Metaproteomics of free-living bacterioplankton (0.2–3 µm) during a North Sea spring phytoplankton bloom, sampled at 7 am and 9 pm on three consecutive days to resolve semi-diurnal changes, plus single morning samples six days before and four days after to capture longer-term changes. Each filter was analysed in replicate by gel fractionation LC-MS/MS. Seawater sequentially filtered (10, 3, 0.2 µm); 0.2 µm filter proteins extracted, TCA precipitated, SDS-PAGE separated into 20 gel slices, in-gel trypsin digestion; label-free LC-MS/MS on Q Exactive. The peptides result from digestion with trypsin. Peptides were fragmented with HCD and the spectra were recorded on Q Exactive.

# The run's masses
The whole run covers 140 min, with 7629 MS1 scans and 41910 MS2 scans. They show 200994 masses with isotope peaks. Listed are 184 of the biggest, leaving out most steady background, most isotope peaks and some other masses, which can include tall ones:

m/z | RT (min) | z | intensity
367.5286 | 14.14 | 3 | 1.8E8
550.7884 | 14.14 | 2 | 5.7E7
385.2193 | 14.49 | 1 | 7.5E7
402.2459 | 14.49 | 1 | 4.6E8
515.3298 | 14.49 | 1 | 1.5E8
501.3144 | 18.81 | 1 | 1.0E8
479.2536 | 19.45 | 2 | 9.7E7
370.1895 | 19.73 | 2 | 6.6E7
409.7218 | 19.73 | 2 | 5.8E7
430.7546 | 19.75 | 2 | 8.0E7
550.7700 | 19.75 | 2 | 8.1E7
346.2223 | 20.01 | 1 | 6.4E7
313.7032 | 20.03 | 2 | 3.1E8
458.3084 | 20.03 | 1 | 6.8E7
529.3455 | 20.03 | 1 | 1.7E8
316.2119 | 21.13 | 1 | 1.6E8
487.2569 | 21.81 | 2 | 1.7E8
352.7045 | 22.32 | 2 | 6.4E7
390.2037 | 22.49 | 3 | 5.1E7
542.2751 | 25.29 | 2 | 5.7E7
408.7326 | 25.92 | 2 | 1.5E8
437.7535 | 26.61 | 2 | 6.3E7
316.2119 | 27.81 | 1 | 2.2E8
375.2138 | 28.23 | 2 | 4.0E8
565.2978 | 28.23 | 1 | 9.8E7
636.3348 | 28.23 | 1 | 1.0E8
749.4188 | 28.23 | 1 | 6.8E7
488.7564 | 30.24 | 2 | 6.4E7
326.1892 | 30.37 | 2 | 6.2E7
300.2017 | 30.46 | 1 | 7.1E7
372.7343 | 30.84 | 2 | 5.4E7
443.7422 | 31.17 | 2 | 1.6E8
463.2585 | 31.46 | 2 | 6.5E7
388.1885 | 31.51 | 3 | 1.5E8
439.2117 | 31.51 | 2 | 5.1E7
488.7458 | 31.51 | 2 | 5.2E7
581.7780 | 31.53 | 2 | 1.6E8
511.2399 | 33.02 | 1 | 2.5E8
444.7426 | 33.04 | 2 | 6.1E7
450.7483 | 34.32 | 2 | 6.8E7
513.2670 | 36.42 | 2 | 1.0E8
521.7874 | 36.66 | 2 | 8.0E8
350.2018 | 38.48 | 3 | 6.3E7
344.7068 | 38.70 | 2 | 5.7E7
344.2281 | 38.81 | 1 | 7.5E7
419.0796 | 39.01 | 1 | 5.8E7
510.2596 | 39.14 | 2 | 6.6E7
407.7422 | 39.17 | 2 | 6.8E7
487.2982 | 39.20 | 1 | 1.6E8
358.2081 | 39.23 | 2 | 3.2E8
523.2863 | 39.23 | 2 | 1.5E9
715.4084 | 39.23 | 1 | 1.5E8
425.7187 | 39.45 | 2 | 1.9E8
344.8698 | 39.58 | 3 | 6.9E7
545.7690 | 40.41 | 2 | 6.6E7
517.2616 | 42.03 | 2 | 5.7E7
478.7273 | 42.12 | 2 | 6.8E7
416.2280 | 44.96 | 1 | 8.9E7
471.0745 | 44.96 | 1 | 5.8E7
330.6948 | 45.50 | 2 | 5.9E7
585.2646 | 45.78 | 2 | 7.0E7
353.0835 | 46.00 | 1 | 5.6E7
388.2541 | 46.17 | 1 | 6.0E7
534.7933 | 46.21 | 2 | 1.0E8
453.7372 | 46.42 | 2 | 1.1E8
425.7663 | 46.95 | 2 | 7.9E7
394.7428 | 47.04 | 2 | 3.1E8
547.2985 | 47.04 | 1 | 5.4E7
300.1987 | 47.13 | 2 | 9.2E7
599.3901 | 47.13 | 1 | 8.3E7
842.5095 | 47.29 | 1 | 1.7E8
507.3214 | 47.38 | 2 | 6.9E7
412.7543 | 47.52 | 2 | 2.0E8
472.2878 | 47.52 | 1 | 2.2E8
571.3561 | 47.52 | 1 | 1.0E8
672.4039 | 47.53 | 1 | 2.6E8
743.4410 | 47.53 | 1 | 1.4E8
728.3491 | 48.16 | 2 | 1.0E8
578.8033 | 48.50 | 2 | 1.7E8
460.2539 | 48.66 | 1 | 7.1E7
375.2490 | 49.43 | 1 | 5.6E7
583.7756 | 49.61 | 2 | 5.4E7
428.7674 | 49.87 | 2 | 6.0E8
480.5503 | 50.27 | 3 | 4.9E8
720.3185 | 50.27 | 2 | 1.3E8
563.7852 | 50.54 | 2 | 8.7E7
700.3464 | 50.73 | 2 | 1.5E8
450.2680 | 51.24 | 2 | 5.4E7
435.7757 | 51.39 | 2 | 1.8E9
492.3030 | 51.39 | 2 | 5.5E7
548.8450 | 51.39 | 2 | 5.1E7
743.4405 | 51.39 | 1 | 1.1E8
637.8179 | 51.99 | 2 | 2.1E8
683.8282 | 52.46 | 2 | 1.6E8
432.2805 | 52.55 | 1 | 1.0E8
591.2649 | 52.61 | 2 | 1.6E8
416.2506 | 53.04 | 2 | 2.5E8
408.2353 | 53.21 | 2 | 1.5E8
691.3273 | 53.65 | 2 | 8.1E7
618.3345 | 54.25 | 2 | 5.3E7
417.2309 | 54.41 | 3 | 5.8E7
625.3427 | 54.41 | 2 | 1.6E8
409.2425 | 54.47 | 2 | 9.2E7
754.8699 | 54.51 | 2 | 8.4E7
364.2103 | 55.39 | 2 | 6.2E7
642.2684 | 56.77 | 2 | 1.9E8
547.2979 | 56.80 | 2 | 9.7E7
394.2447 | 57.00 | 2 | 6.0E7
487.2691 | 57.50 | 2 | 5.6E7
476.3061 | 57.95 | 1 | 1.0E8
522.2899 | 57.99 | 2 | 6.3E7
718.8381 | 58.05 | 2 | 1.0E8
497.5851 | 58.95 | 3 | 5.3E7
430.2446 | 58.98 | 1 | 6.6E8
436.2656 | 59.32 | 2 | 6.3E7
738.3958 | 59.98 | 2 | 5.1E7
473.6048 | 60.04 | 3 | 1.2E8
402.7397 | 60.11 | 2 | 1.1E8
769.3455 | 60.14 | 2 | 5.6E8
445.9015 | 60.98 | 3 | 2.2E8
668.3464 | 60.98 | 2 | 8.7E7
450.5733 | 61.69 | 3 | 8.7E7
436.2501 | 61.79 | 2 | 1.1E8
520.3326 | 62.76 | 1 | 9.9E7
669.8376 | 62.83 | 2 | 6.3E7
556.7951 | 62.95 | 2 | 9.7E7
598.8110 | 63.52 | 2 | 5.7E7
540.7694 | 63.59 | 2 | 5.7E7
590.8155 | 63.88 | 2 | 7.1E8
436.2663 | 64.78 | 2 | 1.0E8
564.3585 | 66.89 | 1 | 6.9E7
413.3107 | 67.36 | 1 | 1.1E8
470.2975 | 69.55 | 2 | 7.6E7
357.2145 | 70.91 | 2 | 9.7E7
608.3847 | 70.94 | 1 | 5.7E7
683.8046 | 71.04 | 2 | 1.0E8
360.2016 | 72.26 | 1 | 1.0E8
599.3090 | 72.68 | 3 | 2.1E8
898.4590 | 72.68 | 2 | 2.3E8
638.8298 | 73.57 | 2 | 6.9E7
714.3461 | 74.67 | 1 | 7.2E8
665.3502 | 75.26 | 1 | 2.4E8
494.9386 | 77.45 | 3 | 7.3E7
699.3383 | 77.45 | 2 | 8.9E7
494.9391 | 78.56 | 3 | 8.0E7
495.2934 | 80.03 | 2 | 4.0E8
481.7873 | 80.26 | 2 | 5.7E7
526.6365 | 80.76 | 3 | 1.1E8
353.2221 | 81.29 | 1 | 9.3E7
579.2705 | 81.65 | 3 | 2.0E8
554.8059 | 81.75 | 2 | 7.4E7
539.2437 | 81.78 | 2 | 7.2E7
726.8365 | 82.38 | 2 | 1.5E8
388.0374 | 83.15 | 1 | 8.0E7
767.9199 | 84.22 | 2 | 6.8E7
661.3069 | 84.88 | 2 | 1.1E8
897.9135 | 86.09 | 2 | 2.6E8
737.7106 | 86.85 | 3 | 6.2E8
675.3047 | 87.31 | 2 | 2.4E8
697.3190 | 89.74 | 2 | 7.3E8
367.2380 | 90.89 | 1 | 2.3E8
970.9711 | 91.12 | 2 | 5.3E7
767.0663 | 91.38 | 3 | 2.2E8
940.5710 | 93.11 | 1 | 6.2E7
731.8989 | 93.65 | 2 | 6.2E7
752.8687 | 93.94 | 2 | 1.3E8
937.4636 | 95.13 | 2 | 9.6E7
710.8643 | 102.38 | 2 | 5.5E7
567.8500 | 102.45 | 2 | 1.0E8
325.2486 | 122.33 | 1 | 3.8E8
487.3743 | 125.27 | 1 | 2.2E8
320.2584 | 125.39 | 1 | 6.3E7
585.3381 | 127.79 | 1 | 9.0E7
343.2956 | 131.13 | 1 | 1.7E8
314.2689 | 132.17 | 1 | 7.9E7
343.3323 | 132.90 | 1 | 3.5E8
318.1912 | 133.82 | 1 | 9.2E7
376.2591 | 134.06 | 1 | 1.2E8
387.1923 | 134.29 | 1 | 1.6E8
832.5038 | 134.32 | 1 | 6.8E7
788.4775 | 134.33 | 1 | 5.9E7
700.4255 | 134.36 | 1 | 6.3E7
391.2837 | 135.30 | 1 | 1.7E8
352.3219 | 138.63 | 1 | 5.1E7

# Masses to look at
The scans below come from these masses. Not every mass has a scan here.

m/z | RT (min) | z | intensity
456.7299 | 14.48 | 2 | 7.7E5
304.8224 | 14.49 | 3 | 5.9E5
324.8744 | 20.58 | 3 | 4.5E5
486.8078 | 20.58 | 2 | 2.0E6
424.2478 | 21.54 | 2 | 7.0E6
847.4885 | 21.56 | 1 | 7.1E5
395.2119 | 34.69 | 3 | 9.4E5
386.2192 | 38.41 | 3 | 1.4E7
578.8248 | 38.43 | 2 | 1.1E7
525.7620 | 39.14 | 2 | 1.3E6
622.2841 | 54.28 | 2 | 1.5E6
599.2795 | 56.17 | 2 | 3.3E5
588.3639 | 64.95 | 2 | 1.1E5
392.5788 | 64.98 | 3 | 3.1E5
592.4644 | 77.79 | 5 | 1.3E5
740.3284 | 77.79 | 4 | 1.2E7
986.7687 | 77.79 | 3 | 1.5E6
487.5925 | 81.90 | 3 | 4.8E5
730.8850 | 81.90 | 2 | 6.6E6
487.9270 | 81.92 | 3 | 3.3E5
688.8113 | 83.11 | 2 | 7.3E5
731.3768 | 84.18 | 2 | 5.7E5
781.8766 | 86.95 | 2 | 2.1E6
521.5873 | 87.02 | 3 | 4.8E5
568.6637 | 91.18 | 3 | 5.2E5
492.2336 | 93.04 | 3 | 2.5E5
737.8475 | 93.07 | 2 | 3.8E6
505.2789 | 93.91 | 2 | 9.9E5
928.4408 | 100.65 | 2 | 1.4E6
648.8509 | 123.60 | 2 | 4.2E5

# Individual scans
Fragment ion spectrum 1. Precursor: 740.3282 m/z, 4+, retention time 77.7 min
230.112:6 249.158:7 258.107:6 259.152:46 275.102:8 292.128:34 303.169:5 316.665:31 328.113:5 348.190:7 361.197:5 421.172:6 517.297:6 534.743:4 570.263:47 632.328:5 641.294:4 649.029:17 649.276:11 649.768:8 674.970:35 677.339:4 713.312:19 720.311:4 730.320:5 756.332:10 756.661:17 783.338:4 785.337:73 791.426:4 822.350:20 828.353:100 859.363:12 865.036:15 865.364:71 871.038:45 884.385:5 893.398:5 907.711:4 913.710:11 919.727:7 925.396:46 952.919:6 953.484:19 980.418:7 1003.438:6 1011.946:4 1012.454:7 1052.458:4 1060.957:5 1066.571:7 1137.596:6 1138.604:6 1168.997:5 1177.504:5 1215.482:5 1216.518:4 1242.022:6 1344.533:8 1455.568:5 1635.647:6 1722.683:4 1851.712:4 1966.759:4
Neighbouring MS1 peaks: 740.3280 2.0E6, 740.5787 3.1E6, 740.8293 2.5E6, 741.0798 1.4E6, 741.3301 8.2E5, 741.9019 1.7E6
Explained peaks:
517.297,y3 +WRR
259.152,y3^2+
632.328,y4 +D
316.665,y4^2+
534.743,y8^2+
570.263,y9^2+ +A
720.311,y12^2+ +AND
641.294,y15^3+ +YYR
1011.946,y16^2+ +T
674.970,y16^3+
713.312,y17^3+ +D
756.332,y18^3+ +E
1177.504,y19^2+ +S
785.337,y19^3+
1242.022,y20^2+ +E
828.353,y20^3+
871.038,y21^3+ +Q
925.396,y22^3+ +Y
348.190,b3 +ALY
730.320,y5-NH3
980.418,y7-NH3
952.919,y15-NH3^2+
1003.438,y16-NH3^2+
1060.957,y17-NH3^2+
1168.997,y19-NH3^2+
230.112,int AAS
258.107,int QE
292.128,int YQ
421.172,int YQE
756.661,y18^3+ M+1
1012.454,y16^2+ M+1
Top hit: ALYQESEDTYYRANDAASYDDWRR - confident, 99%

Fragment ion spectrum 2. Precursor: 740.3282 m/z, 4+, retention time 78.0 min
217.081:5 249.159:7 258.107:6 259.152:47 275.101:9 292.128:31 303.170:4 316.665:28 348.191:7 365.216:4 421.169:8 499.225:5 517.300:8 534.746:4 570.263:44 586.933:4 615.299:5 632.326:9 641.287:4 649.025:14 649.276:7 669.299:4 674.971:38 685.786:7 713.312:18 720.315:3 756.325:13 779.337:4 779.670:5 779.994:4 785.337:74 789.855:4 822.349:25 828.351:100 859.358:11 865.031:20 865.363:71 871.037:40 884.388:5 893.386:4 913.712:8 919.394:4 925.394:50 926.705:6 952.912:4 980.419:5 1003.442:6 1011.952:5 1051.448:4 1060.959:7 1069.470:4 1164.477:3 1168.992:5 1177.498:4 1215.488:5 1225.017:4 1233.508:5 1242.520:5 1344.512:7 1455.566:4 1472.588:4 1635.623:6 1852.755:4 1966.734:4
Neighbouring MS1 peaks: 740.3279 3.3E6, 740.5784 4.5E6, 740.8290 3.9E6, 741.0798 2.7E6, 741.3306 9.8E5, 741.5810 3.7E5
The same precursor as scan 1 and at about the same time. Shared peaks include that scan's y16^3+, y17^3+, y18^3+, y19^2+, y19^3+, y20^3+, y21^3+ and y22^3+.
Explained peaks:
517.300,y3 +WRR
259.152,y3^2+
632.326,y4 +D
316.665,y4^2+
499.225,y7^2+ +SYD
534.746,y8^2+ +A
570.263,y9^2+ +A
720.315,y12^2+ +AND
586.933,y14^3+ +YR
641.287,y15^3+ +Y
1011.952,y16^2+ +T
674.971,y16^3+
1069.470,y17^2+ +D
713.312,y17^3+
756.325,y18^3+ +E
1177.498,y19^2+ +S
785.337,y19^3+
828.351,y20^3+ +E
871.037,y21^3+ +Q
925.394,y22^3+ +Y
348.191,b3 +ALY
615.299,y4-NH3
893.386,y6-NH3
980.419,y7-NH3
1051.448,y8-NH3
789.855,y13-NH3^2+
952.912,y15-NH3^2+
1003.442,y16-NH3^2+
1060.959,y17-NH3^2+
1168.992,y19-NH3^2+
1233.508,y20-NH3^2+
217.081,int ES
258.107,int QE
292.128,int YQ
421.169,int YQE
Top hit: ALYQESEDTYYRANDAASYDDWRR - confident, 99%

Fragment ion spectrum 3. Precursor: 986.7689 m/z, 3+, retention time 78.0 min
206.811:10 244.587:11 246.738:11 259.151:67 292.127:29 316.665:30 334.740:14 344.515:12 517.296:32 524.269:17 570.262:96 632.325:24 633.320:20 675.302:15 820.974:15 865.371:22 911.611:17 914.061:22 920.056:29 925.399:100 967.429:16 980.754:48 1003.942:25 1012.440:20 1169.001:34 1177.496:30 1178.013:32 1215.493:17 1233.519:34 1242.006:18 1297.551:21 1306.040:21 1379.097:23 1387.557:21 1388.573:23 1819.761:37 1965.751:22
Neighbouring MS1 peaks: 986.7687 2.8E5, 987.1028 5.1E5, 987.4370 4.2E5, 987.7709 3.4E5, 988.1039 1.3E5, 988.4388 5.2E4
Same neutral mass as scan 1, at another charge and at about the same time. Shared peaks include scan 1's y3, y3^2+, y4, y4^2+, y9^2+, y19^2+ and y20^2+.
Explained peaks:
517.296,y3 +WRR
259.151,y3^2+
632.325,y4 +D
316.665,y4^2+
570.262,y9^2+
1177.496,y19^2+
1242.006,y20^2+ +E
1306.040,y21^2+ +Q
1387.557,y22^2+ +Y
1819.761,b15
1169.001,y19-NH3^2+
1233.519,y20-NH3^2+
1297.551,y21-NH3^2+
675.302,b6-NH3
980.754,prec-H2O^3+
292.127,int YQ
Top hit: ALYQESEDTYYRANDAASYDDWRR - fairly confident, 90%

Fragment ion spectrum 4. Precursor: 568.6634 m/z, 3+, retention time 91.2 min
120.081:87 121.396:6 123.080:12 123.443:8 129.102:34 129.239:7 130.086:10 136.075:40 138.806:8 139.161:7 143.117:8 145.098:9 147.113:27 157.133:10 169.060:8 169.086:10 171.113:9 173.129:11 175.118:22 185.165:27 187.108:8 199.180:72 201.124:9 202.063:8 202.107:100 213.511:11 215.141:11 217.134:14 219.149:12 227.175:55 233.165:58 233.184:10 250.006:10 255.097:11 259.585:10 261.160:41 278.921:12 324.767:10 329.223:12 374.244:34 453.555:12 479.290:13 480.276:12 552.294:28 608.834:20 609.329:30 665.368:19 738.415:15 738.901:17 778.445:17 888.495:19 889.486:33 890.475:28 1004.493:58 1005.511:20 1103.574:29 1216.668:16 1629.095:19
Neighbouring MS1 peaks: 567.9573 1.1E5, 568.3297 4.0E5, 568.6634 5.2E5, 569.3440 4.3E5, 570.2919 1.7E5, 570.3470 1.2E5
Explained peaks:
147.113,y1 +K
889.486,y8
1004.493,y9 +D
1103.574,y10 +V
552.294,y10^2+
1216.668,y11 +L
608.834,y11^2+
665.368,y12^2+ +I
738.901,y13^2+ +F
227.175,b2 +IL
374.244,b3 +F
129.102,y1-H2O
130.086,y1-NH3
199.180,a2
120.081,imm(F)
Top hit: ILFILVDSGVKQNEK at M+1 - confident, 99%

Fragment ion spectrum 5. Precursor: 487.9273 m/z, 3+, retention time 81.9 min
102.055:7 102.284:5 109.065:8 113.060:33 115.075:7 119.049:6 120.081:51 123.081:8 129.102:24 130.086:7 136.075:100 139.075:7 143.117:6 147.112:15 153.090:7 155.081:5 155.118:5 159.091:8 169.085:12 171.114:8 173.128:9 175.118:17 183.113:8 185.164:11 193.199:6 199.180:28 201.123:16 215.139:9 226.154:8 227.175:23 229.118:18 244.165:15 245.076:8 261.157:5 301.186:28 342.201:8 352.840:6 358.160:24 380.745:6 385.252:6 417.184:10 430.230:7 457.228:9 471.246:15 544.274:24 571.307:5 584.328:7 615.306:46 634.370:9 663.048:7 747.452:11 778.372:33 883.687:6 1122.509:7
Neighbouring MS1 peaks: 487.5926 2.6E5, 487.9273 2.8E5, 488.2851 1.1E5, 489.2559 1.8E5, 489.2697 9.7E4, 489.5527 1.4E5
Explained peaks:
147.112,y1 +K
244.165,y2 +P
301.186,y3 +G
430.230,y4 +E
544.274,y5 +N
615.306,y6 +A
778.372,y7 +Y
227.175,b2 +LI
584.328,b5 +IDE
129.102,y1-H2O
130.086,y1-NH3
226.154,y2-H2O
199.180,a2
155.081,int GP
201.123,int ID-CO
229.118,int ID
245.076,int DE
342.201,int IID
358.160,int IDE
457.228,int IDEV
471.246,int IIDE
102.055,imm(E)
136.075,imm(Y)
Top hit: LIIDEVYANEGPK at M+1 - confident, 99%

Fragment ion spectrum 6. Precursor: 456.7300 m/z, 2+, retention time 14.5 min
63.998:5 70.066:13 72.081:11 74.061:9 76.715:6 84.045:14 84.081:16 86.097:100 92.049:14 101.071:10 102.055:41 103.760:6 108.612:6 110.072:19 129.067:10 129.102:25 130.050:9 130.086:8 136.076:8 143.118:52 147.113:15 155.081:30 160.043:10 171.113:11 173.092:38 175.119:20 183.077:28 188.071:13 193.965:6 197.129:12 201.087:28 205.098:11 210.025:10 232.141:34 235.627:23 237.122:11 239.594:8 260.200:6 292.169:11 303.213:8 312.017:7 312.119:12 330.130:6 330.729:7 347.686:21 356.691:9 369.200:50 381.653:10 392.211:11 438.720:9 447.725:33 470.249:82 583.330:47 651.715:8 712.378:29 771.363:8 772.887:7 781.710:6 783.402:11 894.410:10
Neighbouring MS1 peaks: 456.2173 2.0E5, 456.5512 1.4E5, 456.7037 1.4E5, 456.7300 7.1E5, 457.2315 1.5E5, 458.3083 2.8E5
Explained peaks:
175.119,y1 +R
232.141,y2 +G
369.200,y3 +H
470.249,y4 +T
235.627,y4^2+
583.330,y5 +L
292.169,y5^2+
712.378,y6 +E
356.691,y6^2+
392.211,y7^2+ +A
201.087,b2 +EA
330.130,b3 +E
347.686,y6-H2O^2+
183.077,b2-H2O
312.119,b3-H2O
102.055,a1
173.092,a2
447.725,prec-H2O^2+
74.061,imm(T)
84.045,imm(E-H2O)
86.097,imm(L/I)
110.072,imm(H)
Top hit: EAELTHGR - confident, 99%

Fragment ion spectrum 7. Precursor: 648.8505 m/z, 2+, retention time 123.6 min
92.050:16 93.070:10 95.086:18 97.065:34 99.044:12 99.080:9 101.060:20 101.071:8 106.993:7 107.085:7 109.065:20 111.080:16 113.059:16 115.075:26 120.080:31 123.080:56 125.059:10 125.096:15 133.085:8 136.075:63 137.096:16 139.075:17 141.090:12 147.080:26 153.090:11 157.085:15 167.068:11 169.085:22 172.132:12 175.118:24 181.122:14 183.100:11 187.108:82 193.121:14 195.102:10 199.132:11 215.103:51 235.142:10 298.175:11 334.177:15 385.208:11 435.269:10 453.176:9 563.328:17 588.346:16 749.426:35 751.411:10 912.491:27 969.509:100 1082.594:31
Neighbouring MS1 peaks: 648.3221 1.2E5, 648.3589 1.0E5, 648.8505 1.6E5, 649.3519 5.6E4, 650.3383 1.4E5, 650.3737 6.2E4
Explained peaks:
175.118,y1 +R
435.269,y3 +FL
563.328,y4 +Q
749.426,y6 +VS
912.491,y7 +Y
969.509,y8 +G
1082.594,y9 +L
215.103,b2 +DV
385.208,b4 +LG
187.108,a2
334.177,int LGY
101.071,imm(Q)
120.080,imm(F)
136.075,imm(Y)
Top hit: DVLGYVSQFLR - confident, 99%

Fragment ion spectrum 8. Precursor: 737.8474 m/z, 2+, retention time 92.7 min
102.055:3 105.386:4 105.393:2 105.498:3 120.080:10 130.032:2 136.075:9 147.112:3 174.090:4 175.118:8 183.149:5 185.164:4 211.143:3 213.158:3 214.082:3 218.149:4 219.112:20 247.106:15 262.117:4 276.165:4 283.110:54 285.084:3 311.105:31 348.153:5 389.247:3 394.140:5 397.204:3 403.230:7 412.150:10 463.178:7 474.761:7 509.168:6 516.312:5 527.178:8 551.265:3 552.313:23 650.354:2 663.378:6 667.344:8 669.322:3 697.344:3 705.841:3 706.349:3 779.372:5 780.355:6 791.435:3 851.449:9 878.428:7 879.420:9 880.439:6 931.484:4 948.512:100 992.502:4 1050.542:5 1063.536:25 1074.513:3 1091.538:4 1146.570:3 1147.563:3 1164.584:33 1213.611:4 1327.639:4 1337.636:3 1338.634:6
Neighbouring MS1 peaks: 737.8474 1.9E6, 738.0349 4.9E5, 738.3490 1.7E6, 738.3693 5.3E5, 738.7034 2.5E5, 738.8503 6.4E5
Explained peaks:
175.118,y1 +R
276.165,y2 +T
389.247,y3 +L
552.313,y4 +Y
667.344,y5 +D
851.449,y7 +IA
948.512,y8 +P
474.761,y8^2+
1063.536,y9 +D
1164.584,y10 +T
1327.639,y11 +Y
311.105,b2 +M[Oxidation]Y
412.150,b3 +T
527.178,b4 +D
931.484,y8-NH3
1146.570,y10-H2O
1147.563,y10-NH3
247.106,b2-CH4SO
348.153,b3-CH4SO
394.140,b3-H2O
463.178,b4-CH4SO
509.168,b4-H2O
283.110,a2
705.841,prec-CH4SO^2+
183.149,int PI-CO
211.143,int PI
397.204,int DPIA
136.075,imm(Y)
Top hit: M[Oxidation]YTDPIADYLTR - confident, 99%

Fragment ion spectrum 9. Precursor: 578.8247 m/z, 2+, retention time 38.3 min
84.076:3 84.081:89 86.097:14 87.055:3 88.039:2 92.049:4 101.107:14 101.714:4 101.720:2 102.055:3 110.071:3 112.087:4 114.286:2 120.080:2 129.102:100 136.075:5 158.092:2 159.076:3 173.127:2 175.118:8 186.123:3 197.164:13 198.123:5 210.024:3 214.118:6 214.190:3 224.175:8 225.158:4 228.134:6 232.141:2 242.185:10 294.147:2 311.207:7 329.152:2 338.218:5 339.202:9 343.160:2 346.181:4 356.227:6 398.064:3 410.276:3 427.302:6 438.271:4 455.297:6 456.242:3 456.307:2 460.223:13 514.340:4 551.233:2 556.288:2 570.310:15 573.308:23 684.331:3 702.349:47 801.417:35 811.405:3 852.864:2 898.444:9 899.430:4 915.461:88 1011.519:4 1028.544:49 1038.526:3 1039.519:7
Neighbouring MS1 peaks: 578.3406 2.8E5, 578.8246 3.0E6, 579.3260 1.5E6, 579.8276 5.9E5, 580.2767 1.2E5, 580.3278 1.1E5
Explained peaks:
175.118,y1 +R
232.141,y2 +G
346.181,y3 +N
460.223,y4 +N
573.308,y5 +L
702.349,y6 +E
801.417,y7 +V
915.461,y8 +N
1028.544,y9 +L
242.185,b2 +KL
356.227,b3 +N
455.297,b4 +V
158.092,y1-NH3
329.152,y3-NH3
1011.519,y9-NH3
224.175,b2-H2O
225.158,b2-NH3
338.218,b3-H2O
339.202,b3-NH3
438.271,b4-NH3
101.107,a1
214.190,a2
427.302,a4
570.310,prec-NH3^2+
186.123,int NV-CO
214.118,int NV
228.134,int LN
343.160,int NVE
456.242,int LNVE
84.081,imm(K-NH3)
86.097,imm(L/I)
87.055,imm(N)
102.055,imm(E)
112.087,imm(R-NH3)
Top hit: KLNVELNNGR - confident, 99%

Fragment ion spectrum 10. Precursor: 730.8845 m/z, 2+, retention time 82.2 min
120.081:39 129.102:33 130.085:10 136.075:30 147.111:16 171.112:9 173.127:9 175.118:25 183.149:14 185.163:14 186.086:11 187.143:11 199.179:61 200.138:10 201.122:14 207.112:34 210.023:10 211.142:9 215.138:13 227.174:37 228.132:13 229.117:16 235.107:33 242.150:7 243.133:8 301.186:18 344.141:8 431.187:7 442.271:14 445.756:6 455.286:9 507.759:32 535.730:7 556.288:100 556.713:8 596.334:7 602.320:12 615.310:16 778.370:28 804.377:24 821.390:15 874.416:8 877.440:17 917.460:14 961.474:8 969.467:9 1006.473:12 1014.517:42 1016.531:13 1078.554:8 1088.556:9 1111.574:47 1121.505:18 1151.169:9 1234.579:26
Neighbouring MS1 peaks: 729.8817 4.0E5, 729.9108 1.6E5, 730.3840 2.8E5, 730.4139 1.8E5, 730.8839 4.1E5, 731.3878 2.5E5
Explained peaks:
147.111,y1 +K
301.186,y3 +GP
615.310,y6 +ANE
778.370,y7 +Y
877.440,y8 +V
1006.473,y9 +E
1121.505,y10 +D
1234.579,y11 +I
227.174,b2 +LI
455.286,b4 +ID
129.102,y1-H2O
130.085,y1-NH3
1014.517,b9-NH3
199.179,a2
344.141,int DEV
136.075,imm(Y)
Top hit: LIIDEVYANEGPK - confident, 99%

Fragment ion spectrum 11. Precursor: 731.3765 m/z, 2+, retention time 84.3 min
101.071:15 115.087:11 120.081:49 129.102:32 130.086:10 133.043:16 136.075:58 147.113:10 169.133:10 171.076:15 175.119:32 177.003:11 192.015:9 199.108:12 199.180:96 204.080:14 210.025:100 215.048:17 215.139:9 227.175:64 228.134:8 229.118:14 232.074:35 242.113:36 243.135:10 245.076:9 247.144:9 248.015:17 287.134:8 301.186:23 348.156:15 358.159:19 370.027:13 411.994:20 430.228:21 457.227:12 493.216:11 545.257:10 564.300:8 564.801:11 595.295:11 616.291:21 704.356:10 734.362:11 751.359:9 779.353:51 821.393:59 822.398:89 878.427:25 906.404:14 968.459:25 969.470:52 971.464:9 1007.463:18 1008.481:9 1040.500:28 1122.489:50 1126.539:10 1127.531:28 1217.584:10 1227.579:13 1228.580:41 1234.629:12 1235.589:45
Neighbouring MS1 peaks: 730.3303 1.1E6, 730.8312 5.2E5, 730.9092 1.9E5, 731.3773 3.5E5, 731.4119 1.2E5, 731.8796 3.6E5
Compared with scan 10, the neutral mass is about 0.98 Da heavier. The peaks in common include that scan's b2, y1 and y3. Shifted by that mass: scan 10's y6 to 616.291, y7 to 779.353, y8 to 878.427, y9 to 1007.463, y10 to 1122.489.
Explained peaks:
147.113,y1 +K
301.186,y3 +GP
430.228,y4 +E
545.257,y5 +N[Deamidated]
616.291,y6 +A
779.353,y7 +Y
878.427,y8 +V
1007.463,y9 +E
1122.489,y10 +D
227.175,b2 +LI
129.102,y1-H2O
130.086,y1-NH3
199.180,a2
358.159,int IDE
457.227,int IDEV
136.075,imm(Y)
Top hit: LIIDEVYAN[Deamidated]EGPK - confident, 99%

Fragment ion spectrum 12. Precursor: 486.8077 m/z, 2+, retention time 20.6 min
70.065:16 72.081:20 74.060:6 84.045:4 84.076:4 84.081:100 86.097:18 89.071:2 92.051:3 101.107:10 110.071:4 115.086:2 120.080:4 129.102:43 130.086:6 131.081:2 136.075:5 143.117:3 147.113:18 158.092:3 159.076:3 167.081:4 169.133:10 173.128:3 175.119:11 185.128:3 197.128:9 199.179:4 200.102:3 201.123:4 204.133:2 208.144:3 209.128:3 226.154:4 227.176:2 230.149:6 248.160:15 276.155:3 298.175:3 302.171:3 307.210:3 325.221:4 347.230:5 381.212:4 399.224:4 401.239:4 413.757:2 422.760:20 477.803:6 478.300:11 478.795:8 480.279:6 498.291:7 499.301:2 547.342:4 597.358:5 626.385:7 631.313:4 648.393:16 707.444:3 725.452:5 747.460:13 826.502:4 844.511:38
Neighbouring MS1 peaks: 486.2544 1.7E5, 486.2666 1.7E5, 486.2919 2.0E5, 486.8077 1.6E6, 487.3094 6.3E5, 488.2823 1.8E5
Explained peaks:
147.113,y1 +K
248.160,y2 +T
347.230,y3 +V
648.393,y6 +ITS
747.460,y7 +V
844.511,y8 +P
422.760,y8^2+
226.154,b2 +KP
325.221,b3 +V
626.385,b6 +ITS
725.452,b7 +V
826.502,b8 +T
413.757,b8^2+
129.102,y1-H2O
130.086,y1-NH3
230.149,y2-H2O
208.144,b2-H2O
209.128,b2-NH3
307.210,b3-H2O
707.444,b7-H2O
101.107,a1
477.803,prec-H2O^2+
478.300,prec-NH3^2+
169.133,int PV-CO
173.128,int VT-CO
197.128,int PV
201.123,int VT
302.171,int ITS
401.239,int VITS
498.291,int PVITS
597.358,int PVITSV
70.065,imm(P)
72.081,imm(V)
74.060,imm(T)
84.081,imm(K-NH3)
86.097,imm(L/I)
Top hit: KPVITSVTK - fairly confident, 85%

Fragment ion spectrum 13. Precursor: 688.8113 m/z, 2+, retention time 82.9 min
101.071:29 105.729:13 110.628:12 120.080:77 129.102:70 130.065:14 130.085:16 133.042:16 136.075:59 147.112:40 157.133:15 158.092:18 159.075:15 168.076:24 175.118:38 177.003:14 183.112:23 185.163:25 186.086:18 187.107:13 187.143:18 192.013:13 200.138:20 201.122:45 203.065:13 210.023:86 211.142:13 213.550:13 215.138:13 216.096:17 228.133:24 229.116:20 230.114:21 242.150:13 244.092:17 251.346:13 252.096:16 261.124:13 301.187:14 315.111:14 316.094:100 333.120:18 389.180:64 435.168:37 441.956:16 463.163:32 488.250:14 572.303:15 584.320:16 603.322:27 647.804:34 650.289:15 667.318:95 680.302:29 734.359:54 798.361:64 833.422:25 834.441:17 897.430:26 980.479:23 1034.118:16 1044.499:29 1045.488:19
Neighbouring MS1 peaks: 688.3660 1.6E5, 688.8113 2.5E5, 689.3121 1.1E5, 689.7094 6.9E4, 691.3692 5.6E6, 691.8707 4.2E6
Explained peaks:
175.118,y1 +R
667.318,y5
798.361,y6 +M
897.430,y7 +V
1044.499,y8 +F
186.086,b2 +QG
333.120,b3 +M[Oxidation]
603.322,y5-CH4SO
650.289,y5-NH3
734.359,y6-CH4SO
168.076,b2-H2O
315.111,b3-H2O
316.094,b3-NH3
463.163,b4-NH3
101.071,a1
158.092,a2
680.302,prec-NH3^2+
120.080,imm(F)
Top hit: QGM[Oxidation]FVMPFM[Oxidation]TR - confident, 99%

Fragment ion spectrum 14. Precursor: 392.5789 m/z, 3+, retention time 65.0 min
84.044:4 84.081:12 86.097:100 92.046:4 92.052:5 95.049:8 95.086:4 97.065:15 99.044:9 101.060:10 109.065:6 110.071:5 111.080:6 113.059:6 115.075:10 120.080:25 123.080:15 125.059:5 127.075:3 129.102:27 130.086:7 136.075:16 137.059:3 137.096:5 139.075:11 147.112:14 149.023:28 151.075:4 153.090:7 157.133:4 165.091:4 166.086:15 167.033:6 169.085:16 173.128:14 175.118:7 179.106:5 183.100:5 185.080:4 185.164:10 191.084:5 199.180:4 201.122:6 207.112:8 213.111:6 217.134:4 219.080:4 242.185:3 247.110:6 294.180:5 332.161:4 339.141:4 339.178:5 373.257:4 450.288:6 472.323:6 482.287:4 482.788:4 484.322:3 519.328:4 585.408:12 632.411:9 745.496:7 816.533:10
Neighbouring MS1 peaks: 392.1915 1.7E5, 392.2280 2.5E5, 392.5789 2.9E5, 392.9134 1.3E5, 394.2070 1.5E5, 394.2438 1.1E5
Explained peaks:
147.112,y1 +K
294.180,y2 +F
519.328,y4 +KP
632.411,y5 +I
745.496,y6 +I
816.533,y7 +A
482.287,y8^2+ +M[Oxidation]
129.102,y1-H2O
130.086,y1-NH3
450.288,y8-CH4SO^2+
185.164,a2
332.161,int M[Oxidation]AI
84.081,imm(K-NH3)
86.097,imm(L/I)
120.080,imm(F)
482.788,y8^2+ M+1
Top hit: IVM[Oxidation]AIIKPFK - confident, 99%

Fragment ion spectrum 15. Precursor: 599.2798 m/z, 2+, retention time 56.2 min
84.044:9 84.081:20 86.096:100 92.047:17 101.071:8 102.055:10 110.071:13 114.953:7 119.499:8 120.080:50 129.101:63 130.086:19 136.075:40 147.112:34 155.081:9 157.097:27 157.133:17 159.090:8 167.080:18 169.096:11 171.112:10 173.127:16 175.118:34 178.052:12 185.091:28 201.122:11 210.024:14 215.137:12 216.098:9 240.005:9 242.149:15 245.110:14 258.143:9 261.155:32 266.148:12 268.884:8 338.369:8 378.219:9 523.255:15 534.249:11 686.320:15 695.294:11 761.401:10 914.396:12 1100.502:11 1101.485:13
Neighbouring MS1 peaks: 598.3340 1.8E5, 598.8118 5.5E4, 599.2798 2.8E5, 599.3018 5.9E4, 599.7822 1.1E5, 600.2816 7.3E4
Explained peaks:
147.112,y1 +K
261.155,y2 +N
914.396,y7
1100.502,y9 +SV
185.091,b2 +PS
129.101,y1-H2O
130.086,y1-NH3
167.080,b2-H2O
266.148,b3-H2O
157.097,a2
84.081,imm(K-NH3)
120.080,imm(F)
136.075,imm(Y)
Top hit: PSVNNYFDNK - confident, 98%

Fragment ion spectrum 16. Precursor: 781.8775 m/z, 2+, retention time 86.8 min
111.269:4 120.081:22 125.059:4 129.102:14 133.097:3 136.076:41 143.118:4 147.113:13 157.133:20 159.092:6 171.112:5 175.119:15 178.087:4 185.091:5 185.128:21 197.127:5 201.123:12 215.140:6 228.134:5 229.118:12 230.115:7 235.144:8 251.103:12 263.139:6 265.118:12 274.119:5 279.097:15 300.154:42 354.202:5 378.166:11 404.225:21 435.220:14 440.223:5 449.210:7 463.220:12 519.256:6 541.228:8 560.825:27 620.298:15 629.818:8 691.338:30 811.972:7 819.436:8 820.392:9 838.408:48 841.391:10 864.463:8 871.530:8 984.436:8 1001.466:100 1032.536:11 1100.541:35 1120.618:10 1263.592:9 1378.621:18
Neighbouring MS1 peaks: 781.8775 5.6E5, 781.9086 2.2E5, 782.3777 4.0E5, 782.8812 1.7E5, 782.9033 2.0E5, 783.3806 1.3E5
Explained peaks:
175.119,y1 +R
404.225,y3 +TQ
519.256,y4 +D
620.298,y5 +T
691.338,y6 +A
838.408,y7 +F
1001.466,y8 +Y
1100.541,y9 +V
1263.592,y10 +Y
1378.621,y11 +D
185.128,b2 +AL
300.154,b3 +D
463.220,b4 +Y
820.392,y7-H2O
984.436,y8-NH3
157.133,a2
435.220,a4
201.123,int LD-CO
229.118,int LD
230.115,int TQ
235.144,int YV-CO
251.103,int DY-CO
263.139,int YV
279.097,int DY
378.166,int DYV
541.228,int DYVY
120.081,imm(F)
136.076,imm(Y)
Top hit: ALDYVYFATDTQR - confident, 99%

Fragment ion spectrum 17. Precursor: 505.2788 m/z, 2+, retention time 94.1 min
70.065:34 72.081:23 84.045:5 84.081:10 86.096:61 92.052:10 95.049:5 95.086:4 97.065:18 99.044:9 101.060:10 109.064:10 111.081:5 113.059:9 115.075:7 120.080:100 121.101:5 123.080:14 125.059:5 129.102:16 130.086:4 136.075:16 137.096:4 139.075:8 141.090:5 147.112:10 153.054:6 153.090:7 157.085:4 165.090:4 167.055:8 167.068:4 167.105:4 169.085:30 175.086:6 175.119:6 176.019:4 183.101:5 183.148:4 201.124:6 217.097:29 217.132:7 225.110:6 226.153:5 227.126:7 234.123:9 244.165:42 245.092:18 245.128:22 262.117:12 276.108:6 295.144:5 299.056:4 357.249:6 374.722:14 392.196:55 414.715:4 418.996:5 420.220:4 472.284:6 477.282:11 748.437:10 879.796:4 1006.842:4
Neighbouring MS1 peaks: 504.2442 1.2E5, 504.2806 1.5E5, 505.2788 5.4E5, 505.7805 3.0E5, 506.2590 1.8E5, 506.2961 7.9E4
Explained peaks:
147.112,y1 +K
244.165,y2 +P
357.249,y3 +I
748.437,y6 +PFF
374.722,y6^2+
262.117,b2 +FN
129.102,y1-H2O
130.086,y1-NH3
226.153,y2-H2O
245.092,b2-NH3
234.123,a2
392.196,int PFF
70.065,imm(P)
84.081,imm(K-NH3)
86.096,imm(L/I)
120.080,imm(F)
Top hit: FNPFFIPK - tentative, 45%

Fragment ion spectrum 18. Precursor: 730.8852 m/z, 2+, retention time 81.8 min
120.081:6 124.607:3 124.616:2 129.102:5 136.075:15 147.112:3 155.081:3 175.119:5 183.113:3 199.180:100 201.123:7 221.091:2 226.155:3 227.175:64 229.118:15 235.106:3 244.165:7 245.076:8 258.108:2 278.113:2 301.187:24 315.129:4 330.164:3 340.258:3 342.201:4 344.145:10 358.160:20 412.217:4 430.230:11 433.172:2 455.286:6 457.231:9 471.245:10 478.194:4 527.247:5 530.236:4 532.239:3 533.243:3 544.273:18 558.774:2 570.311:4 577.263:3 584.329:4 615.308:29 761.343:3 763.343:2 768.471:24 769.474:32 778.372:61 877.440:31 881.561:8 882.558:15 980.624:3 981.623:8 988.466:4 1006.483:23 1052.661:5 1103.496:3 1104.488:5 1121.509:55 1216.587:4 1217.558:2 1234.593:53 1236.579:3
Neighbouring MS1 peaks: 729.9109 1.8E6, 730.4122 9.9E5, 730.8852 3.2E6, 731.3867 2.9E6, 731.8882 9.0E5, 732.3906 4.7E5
Same precursor as scan 10 and at about the same time. Shared peaks include that scan's y1, y3, y6, y7, y8, y9, y10 and y11.
Explained peaks:
147.112,y1 +K
244.165,y2 +P
301.187,y3 +G
430.230,y4 +E
544.273,y5 +N
615.308,y6 +A
778.372,y7 +Y
877.440,y8 +V
1006.483,y9 +E
1121.509,y10 +D
1234.593,y11 +I
227.175,b2 +LI
340.258,b3 +I
455.286,b4 +D
584.329,b5 +E
129.102,y1-H2O
226.155,y2-H2O
412.217,y4-H2O
527.247,y5-NH3
761.343,y7-NH3
988.466,y9-H2O
1103.496,y10-H2O
1104.488,y10-NH3
1216.587,y11-H2O
1217.558,y11-NH3
199.180,a2
155.081,int GP
201.123,int ID-CO
229.118,int ID
235.106,int YA
245.076,int DE
315.129,int ANE
342.201,int IID
344.145,int DEV
358.160,int IDE
457.231,int IDEV
471.245,int IIDE
136.075,imm(Y)
Top hit: LIIDEVYANEGPK - confident, 99%
Likely interfering peptide: YGGEAVIPGNIIVR [z=2] - y1 175.119, b2 221.091, b3 278.113, b5 478.194, b6 577.263, y7 768.471, y8 881.561, y9 980.624

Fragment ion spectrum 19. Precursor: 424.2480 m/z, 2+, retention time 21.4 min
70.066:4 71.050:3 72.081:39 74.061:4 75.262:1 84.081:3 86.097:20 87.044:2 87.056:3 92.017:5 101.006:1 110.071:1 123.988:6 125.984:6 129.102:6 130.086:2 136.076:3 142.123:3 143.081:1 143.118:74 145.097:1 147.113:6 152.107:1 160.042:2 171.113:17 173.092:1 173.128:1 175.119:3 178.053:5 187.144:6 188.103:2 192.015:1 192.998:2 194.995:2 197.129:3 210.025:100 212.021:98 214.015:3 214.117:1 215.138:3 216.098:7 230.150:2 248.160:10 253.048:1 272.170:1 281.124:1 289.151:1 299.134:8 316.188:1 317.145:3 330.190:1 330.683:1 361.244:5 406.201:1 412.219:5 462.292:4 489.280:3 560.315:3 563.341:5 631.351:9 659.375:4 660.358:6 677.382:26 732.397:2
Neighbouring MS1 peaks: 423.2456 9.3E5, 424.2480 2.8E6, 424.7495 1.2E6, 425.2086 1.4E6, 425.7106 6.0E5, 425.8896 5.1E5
Explained peaks:
147.113,y1 +K
248.160,y2 +T
361.244,y3 +I
462.292,y4 +T
563.341,y5 +T
677.382,y6 +N
171.113,b2 +AV
129.102,y1-H2O
130.086,y1-NH3
230.150,y2-H2O
659.375,y6-H2O
660.358,y6-NH3
330.190,y6-H2O^2+
330.683,y6-NH3^2+
143.118,a2
299.134,int NTT-H2O
316.188,int TTI
317.145,int NTT
72.081,imm(V)
74.061,imm(T)
84.081,imm(K-NH3)
86.097,imm(L/I)
87.056,imm(N)
Top hit: AVNTTITK - confident, 99%

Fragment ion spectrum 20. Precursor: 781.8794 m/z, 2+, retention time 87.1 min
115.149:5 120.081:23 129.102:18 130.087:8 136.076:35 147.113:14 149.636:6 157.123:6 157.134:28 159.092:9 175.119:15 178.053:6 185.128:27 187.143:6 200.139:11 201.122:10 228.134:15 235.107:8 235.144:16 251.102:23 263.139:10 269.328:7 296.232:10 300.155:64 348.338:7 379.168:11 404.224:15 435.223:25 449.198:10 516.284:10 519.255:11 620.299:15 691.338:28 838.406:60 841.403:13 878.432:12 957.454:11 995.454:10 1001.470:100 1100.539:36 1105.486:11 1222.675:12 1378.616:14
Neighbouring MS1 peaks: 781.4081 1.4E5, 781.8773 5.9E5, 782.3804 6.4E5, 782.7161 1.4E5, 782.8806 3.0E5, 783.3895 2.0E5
Same precursor as scan 16 and at about the same time. The peaks in common include that scan's y3, y4, y5, y6, y7, y8, y9 and y11.
Explained peaks:
175.119,y1 +R
404.224,y3 +TQ
519.255,y4 +D
620.299,y5 +T
691.338,y6 +A
838.406,y7 +F
1001.470,y8 +Y
1100.539,y9 +V
1378.616,y11 +DY
185.128,b2 +AL
300.155,b3 +D
157.134,a2
235.144,int YV-CO
263.139,int YV
120.081,imm(F)
136.076,imm(Y)
Top hit: ALDYVYFATDTQR - confident, 99%

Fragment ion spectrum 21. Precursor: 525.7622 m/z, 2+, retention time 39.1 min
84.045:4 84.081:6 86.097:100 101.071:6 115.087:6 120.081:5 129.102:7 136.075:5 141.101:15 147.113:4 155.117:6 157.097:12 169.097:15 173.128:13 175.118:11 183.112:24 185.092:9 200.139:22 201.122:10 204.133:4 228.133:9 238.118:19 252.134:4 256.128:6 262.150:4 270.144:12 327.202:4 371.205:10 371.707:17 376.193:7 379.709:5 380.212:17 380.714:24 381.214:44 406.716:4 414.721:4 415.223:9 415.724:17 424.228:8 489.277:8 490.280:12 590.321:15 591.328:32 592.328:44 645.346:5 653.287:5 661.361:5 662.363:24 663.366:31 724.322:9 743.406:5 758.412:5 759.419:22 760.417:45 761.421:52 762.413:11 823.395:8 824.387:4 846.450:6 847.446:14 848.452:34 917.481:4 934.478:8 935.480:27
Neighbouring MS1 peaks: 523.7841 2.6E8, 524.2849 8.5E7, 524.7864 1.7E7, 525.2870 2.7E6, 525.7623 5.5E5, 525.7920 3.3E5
Explained peaks: none
Top hit: none found

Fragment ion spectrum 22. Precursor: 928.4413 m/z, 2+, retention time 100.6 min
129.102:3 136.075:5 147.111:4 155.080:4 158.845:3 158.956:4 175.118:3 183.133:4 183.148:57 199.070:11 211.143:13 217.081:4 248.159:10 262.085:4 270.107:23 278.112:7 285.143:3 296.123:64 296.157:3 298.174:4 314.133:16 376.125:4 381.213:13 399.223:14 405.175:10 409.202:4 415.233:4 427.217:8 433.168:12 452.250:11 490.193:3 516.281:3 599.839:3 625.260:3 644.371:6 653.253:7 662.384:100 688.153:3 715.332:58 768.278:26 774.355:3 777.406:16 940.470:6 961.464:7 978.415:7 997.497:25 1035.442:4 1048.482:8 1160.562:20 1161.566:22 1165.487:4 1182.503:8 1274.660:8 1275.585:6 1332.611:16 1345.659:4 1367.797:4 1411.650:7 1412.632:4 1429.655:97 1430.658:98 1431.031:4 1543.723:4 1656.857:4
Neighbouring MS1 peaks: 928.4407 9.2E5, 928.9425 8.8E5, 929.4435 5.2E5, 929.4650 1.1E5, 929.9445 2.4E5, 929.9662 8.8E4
Explained peaks: none
Top hit: not identified

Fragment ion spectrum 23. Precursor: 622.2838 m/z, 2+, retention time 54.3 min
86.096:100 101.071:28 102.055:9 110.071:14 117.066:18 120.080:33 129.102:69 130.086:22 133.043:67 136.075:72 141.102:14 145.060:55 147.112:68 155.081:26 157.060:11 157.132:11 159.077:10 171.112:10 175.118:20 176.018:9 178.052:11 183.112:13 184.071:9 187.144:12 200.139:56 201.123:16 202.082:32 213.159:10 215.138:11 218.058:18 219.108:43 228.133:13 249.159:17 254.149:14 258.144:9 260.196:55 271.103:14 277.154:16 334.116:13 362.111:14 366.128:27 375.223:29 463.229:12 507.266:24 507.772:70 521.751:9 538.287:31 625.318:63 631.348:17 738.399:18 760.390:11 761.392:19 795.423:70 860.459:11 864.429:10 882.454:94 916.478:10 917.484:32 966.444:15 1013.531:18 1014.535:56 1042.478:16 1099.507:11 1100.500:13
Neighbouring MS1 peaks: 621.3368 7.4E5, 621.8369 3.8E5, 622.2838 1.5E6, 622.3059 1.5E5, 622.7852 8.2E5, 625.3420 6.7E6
Explained peaks:
147.112,y1 +K
260.196,y2 +L
375.223,y3 +D
538.287,y4 +Y
625.318,y5 +S
738.399,y6 +L
795.423,y7 +G
882.454,y8 +S
1042.478,y9 +C[Carbamidomethyl]
521.751,y9^2+
1099.507,y10 +G
145.060,b2 +SG
202.082,b3 +G
362.111,b4 +C[Carbamidomethyl]
129.102,y1-H2O
130.086,y1-NH3
184.071,b3-H2O
117.066,a2
334.116,a4
171.112,int GL
183.112,int LS-H2O
201.123,int LS
218.058,int GC[Carbamidomethyl]
258.144,int SGL
366.128,int SYD
86.096,imm(L/I)
133.043,imm(C(cam))
136.075,imm(Y)
Top hit: SGGC[Carbamidomethyl]SGLSYDLK - confident, 99%

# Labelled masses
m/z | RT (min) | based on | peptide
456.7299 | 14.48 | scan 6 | EAELTHGR
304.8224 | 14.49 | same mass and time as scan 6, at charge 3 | EAELTHGR
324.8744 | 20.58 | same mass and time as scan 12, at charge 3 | KPVITSVTK
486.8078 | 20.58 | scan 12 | KPVITSVTK
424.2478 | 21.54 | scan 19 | AVNTTITK
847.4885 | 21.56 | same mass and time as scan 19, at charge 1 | AVNTTITK
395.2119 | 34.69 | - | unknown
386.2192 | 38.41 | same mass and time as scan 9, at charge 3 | KLNVELNNGR
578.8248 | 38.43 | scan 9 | KLNVELNNGR
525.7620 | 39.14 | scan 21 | unknown
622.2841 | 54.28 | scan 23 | SGGC[Carbamidomethyl]SGLSYDLK
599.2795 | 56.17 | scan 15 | PSVNNYFDNK
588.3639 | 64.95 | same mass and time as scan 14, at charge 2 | IVM[Oxidation]AIIKPFK
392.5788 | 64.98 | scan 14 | IVM[Oxidation]AIIKPFK
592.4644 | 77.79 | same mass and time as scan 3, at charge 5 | ALYQESEDTYYRANDAASYDDWRR
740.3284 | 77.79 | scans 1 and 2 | ALYQESEDTYYRANDAASYDDWRR
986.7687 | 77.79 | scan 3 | ALYQESEDTYYRANDAASYDDWRR
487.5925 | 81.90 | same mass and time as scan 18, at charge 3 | LIIDEVYANEGPK
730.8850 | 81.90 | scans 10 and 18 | LIIDEVYANEGPK
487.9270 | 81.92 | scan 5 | LIIDEVYANEGPK at M+1
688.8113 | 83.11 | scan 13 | QGM[Oxidation]FVMPFM[Oxidation]TR
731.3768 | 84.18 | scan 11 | LIIDEVYAN[Deamidated]EGPK
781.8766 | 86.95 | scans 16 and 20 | ALDYVYFATDTQR
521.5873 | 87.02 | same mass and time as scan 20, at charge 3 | ALDYVYFATDTQR
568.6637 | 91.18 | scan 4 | ILFILVDSGVKQNEK at M+1
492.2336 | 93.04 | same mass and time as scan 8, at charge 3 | M[Oxidation]YTDPIADYLTR
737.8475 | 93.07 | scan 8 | M[Oxidation]YTDPIADYLTR
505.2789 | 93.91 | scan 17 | FNPFFIPK (only a guess)
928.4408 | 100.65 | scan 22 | unknown
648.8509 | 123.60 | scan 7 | DVLGYVSQFLR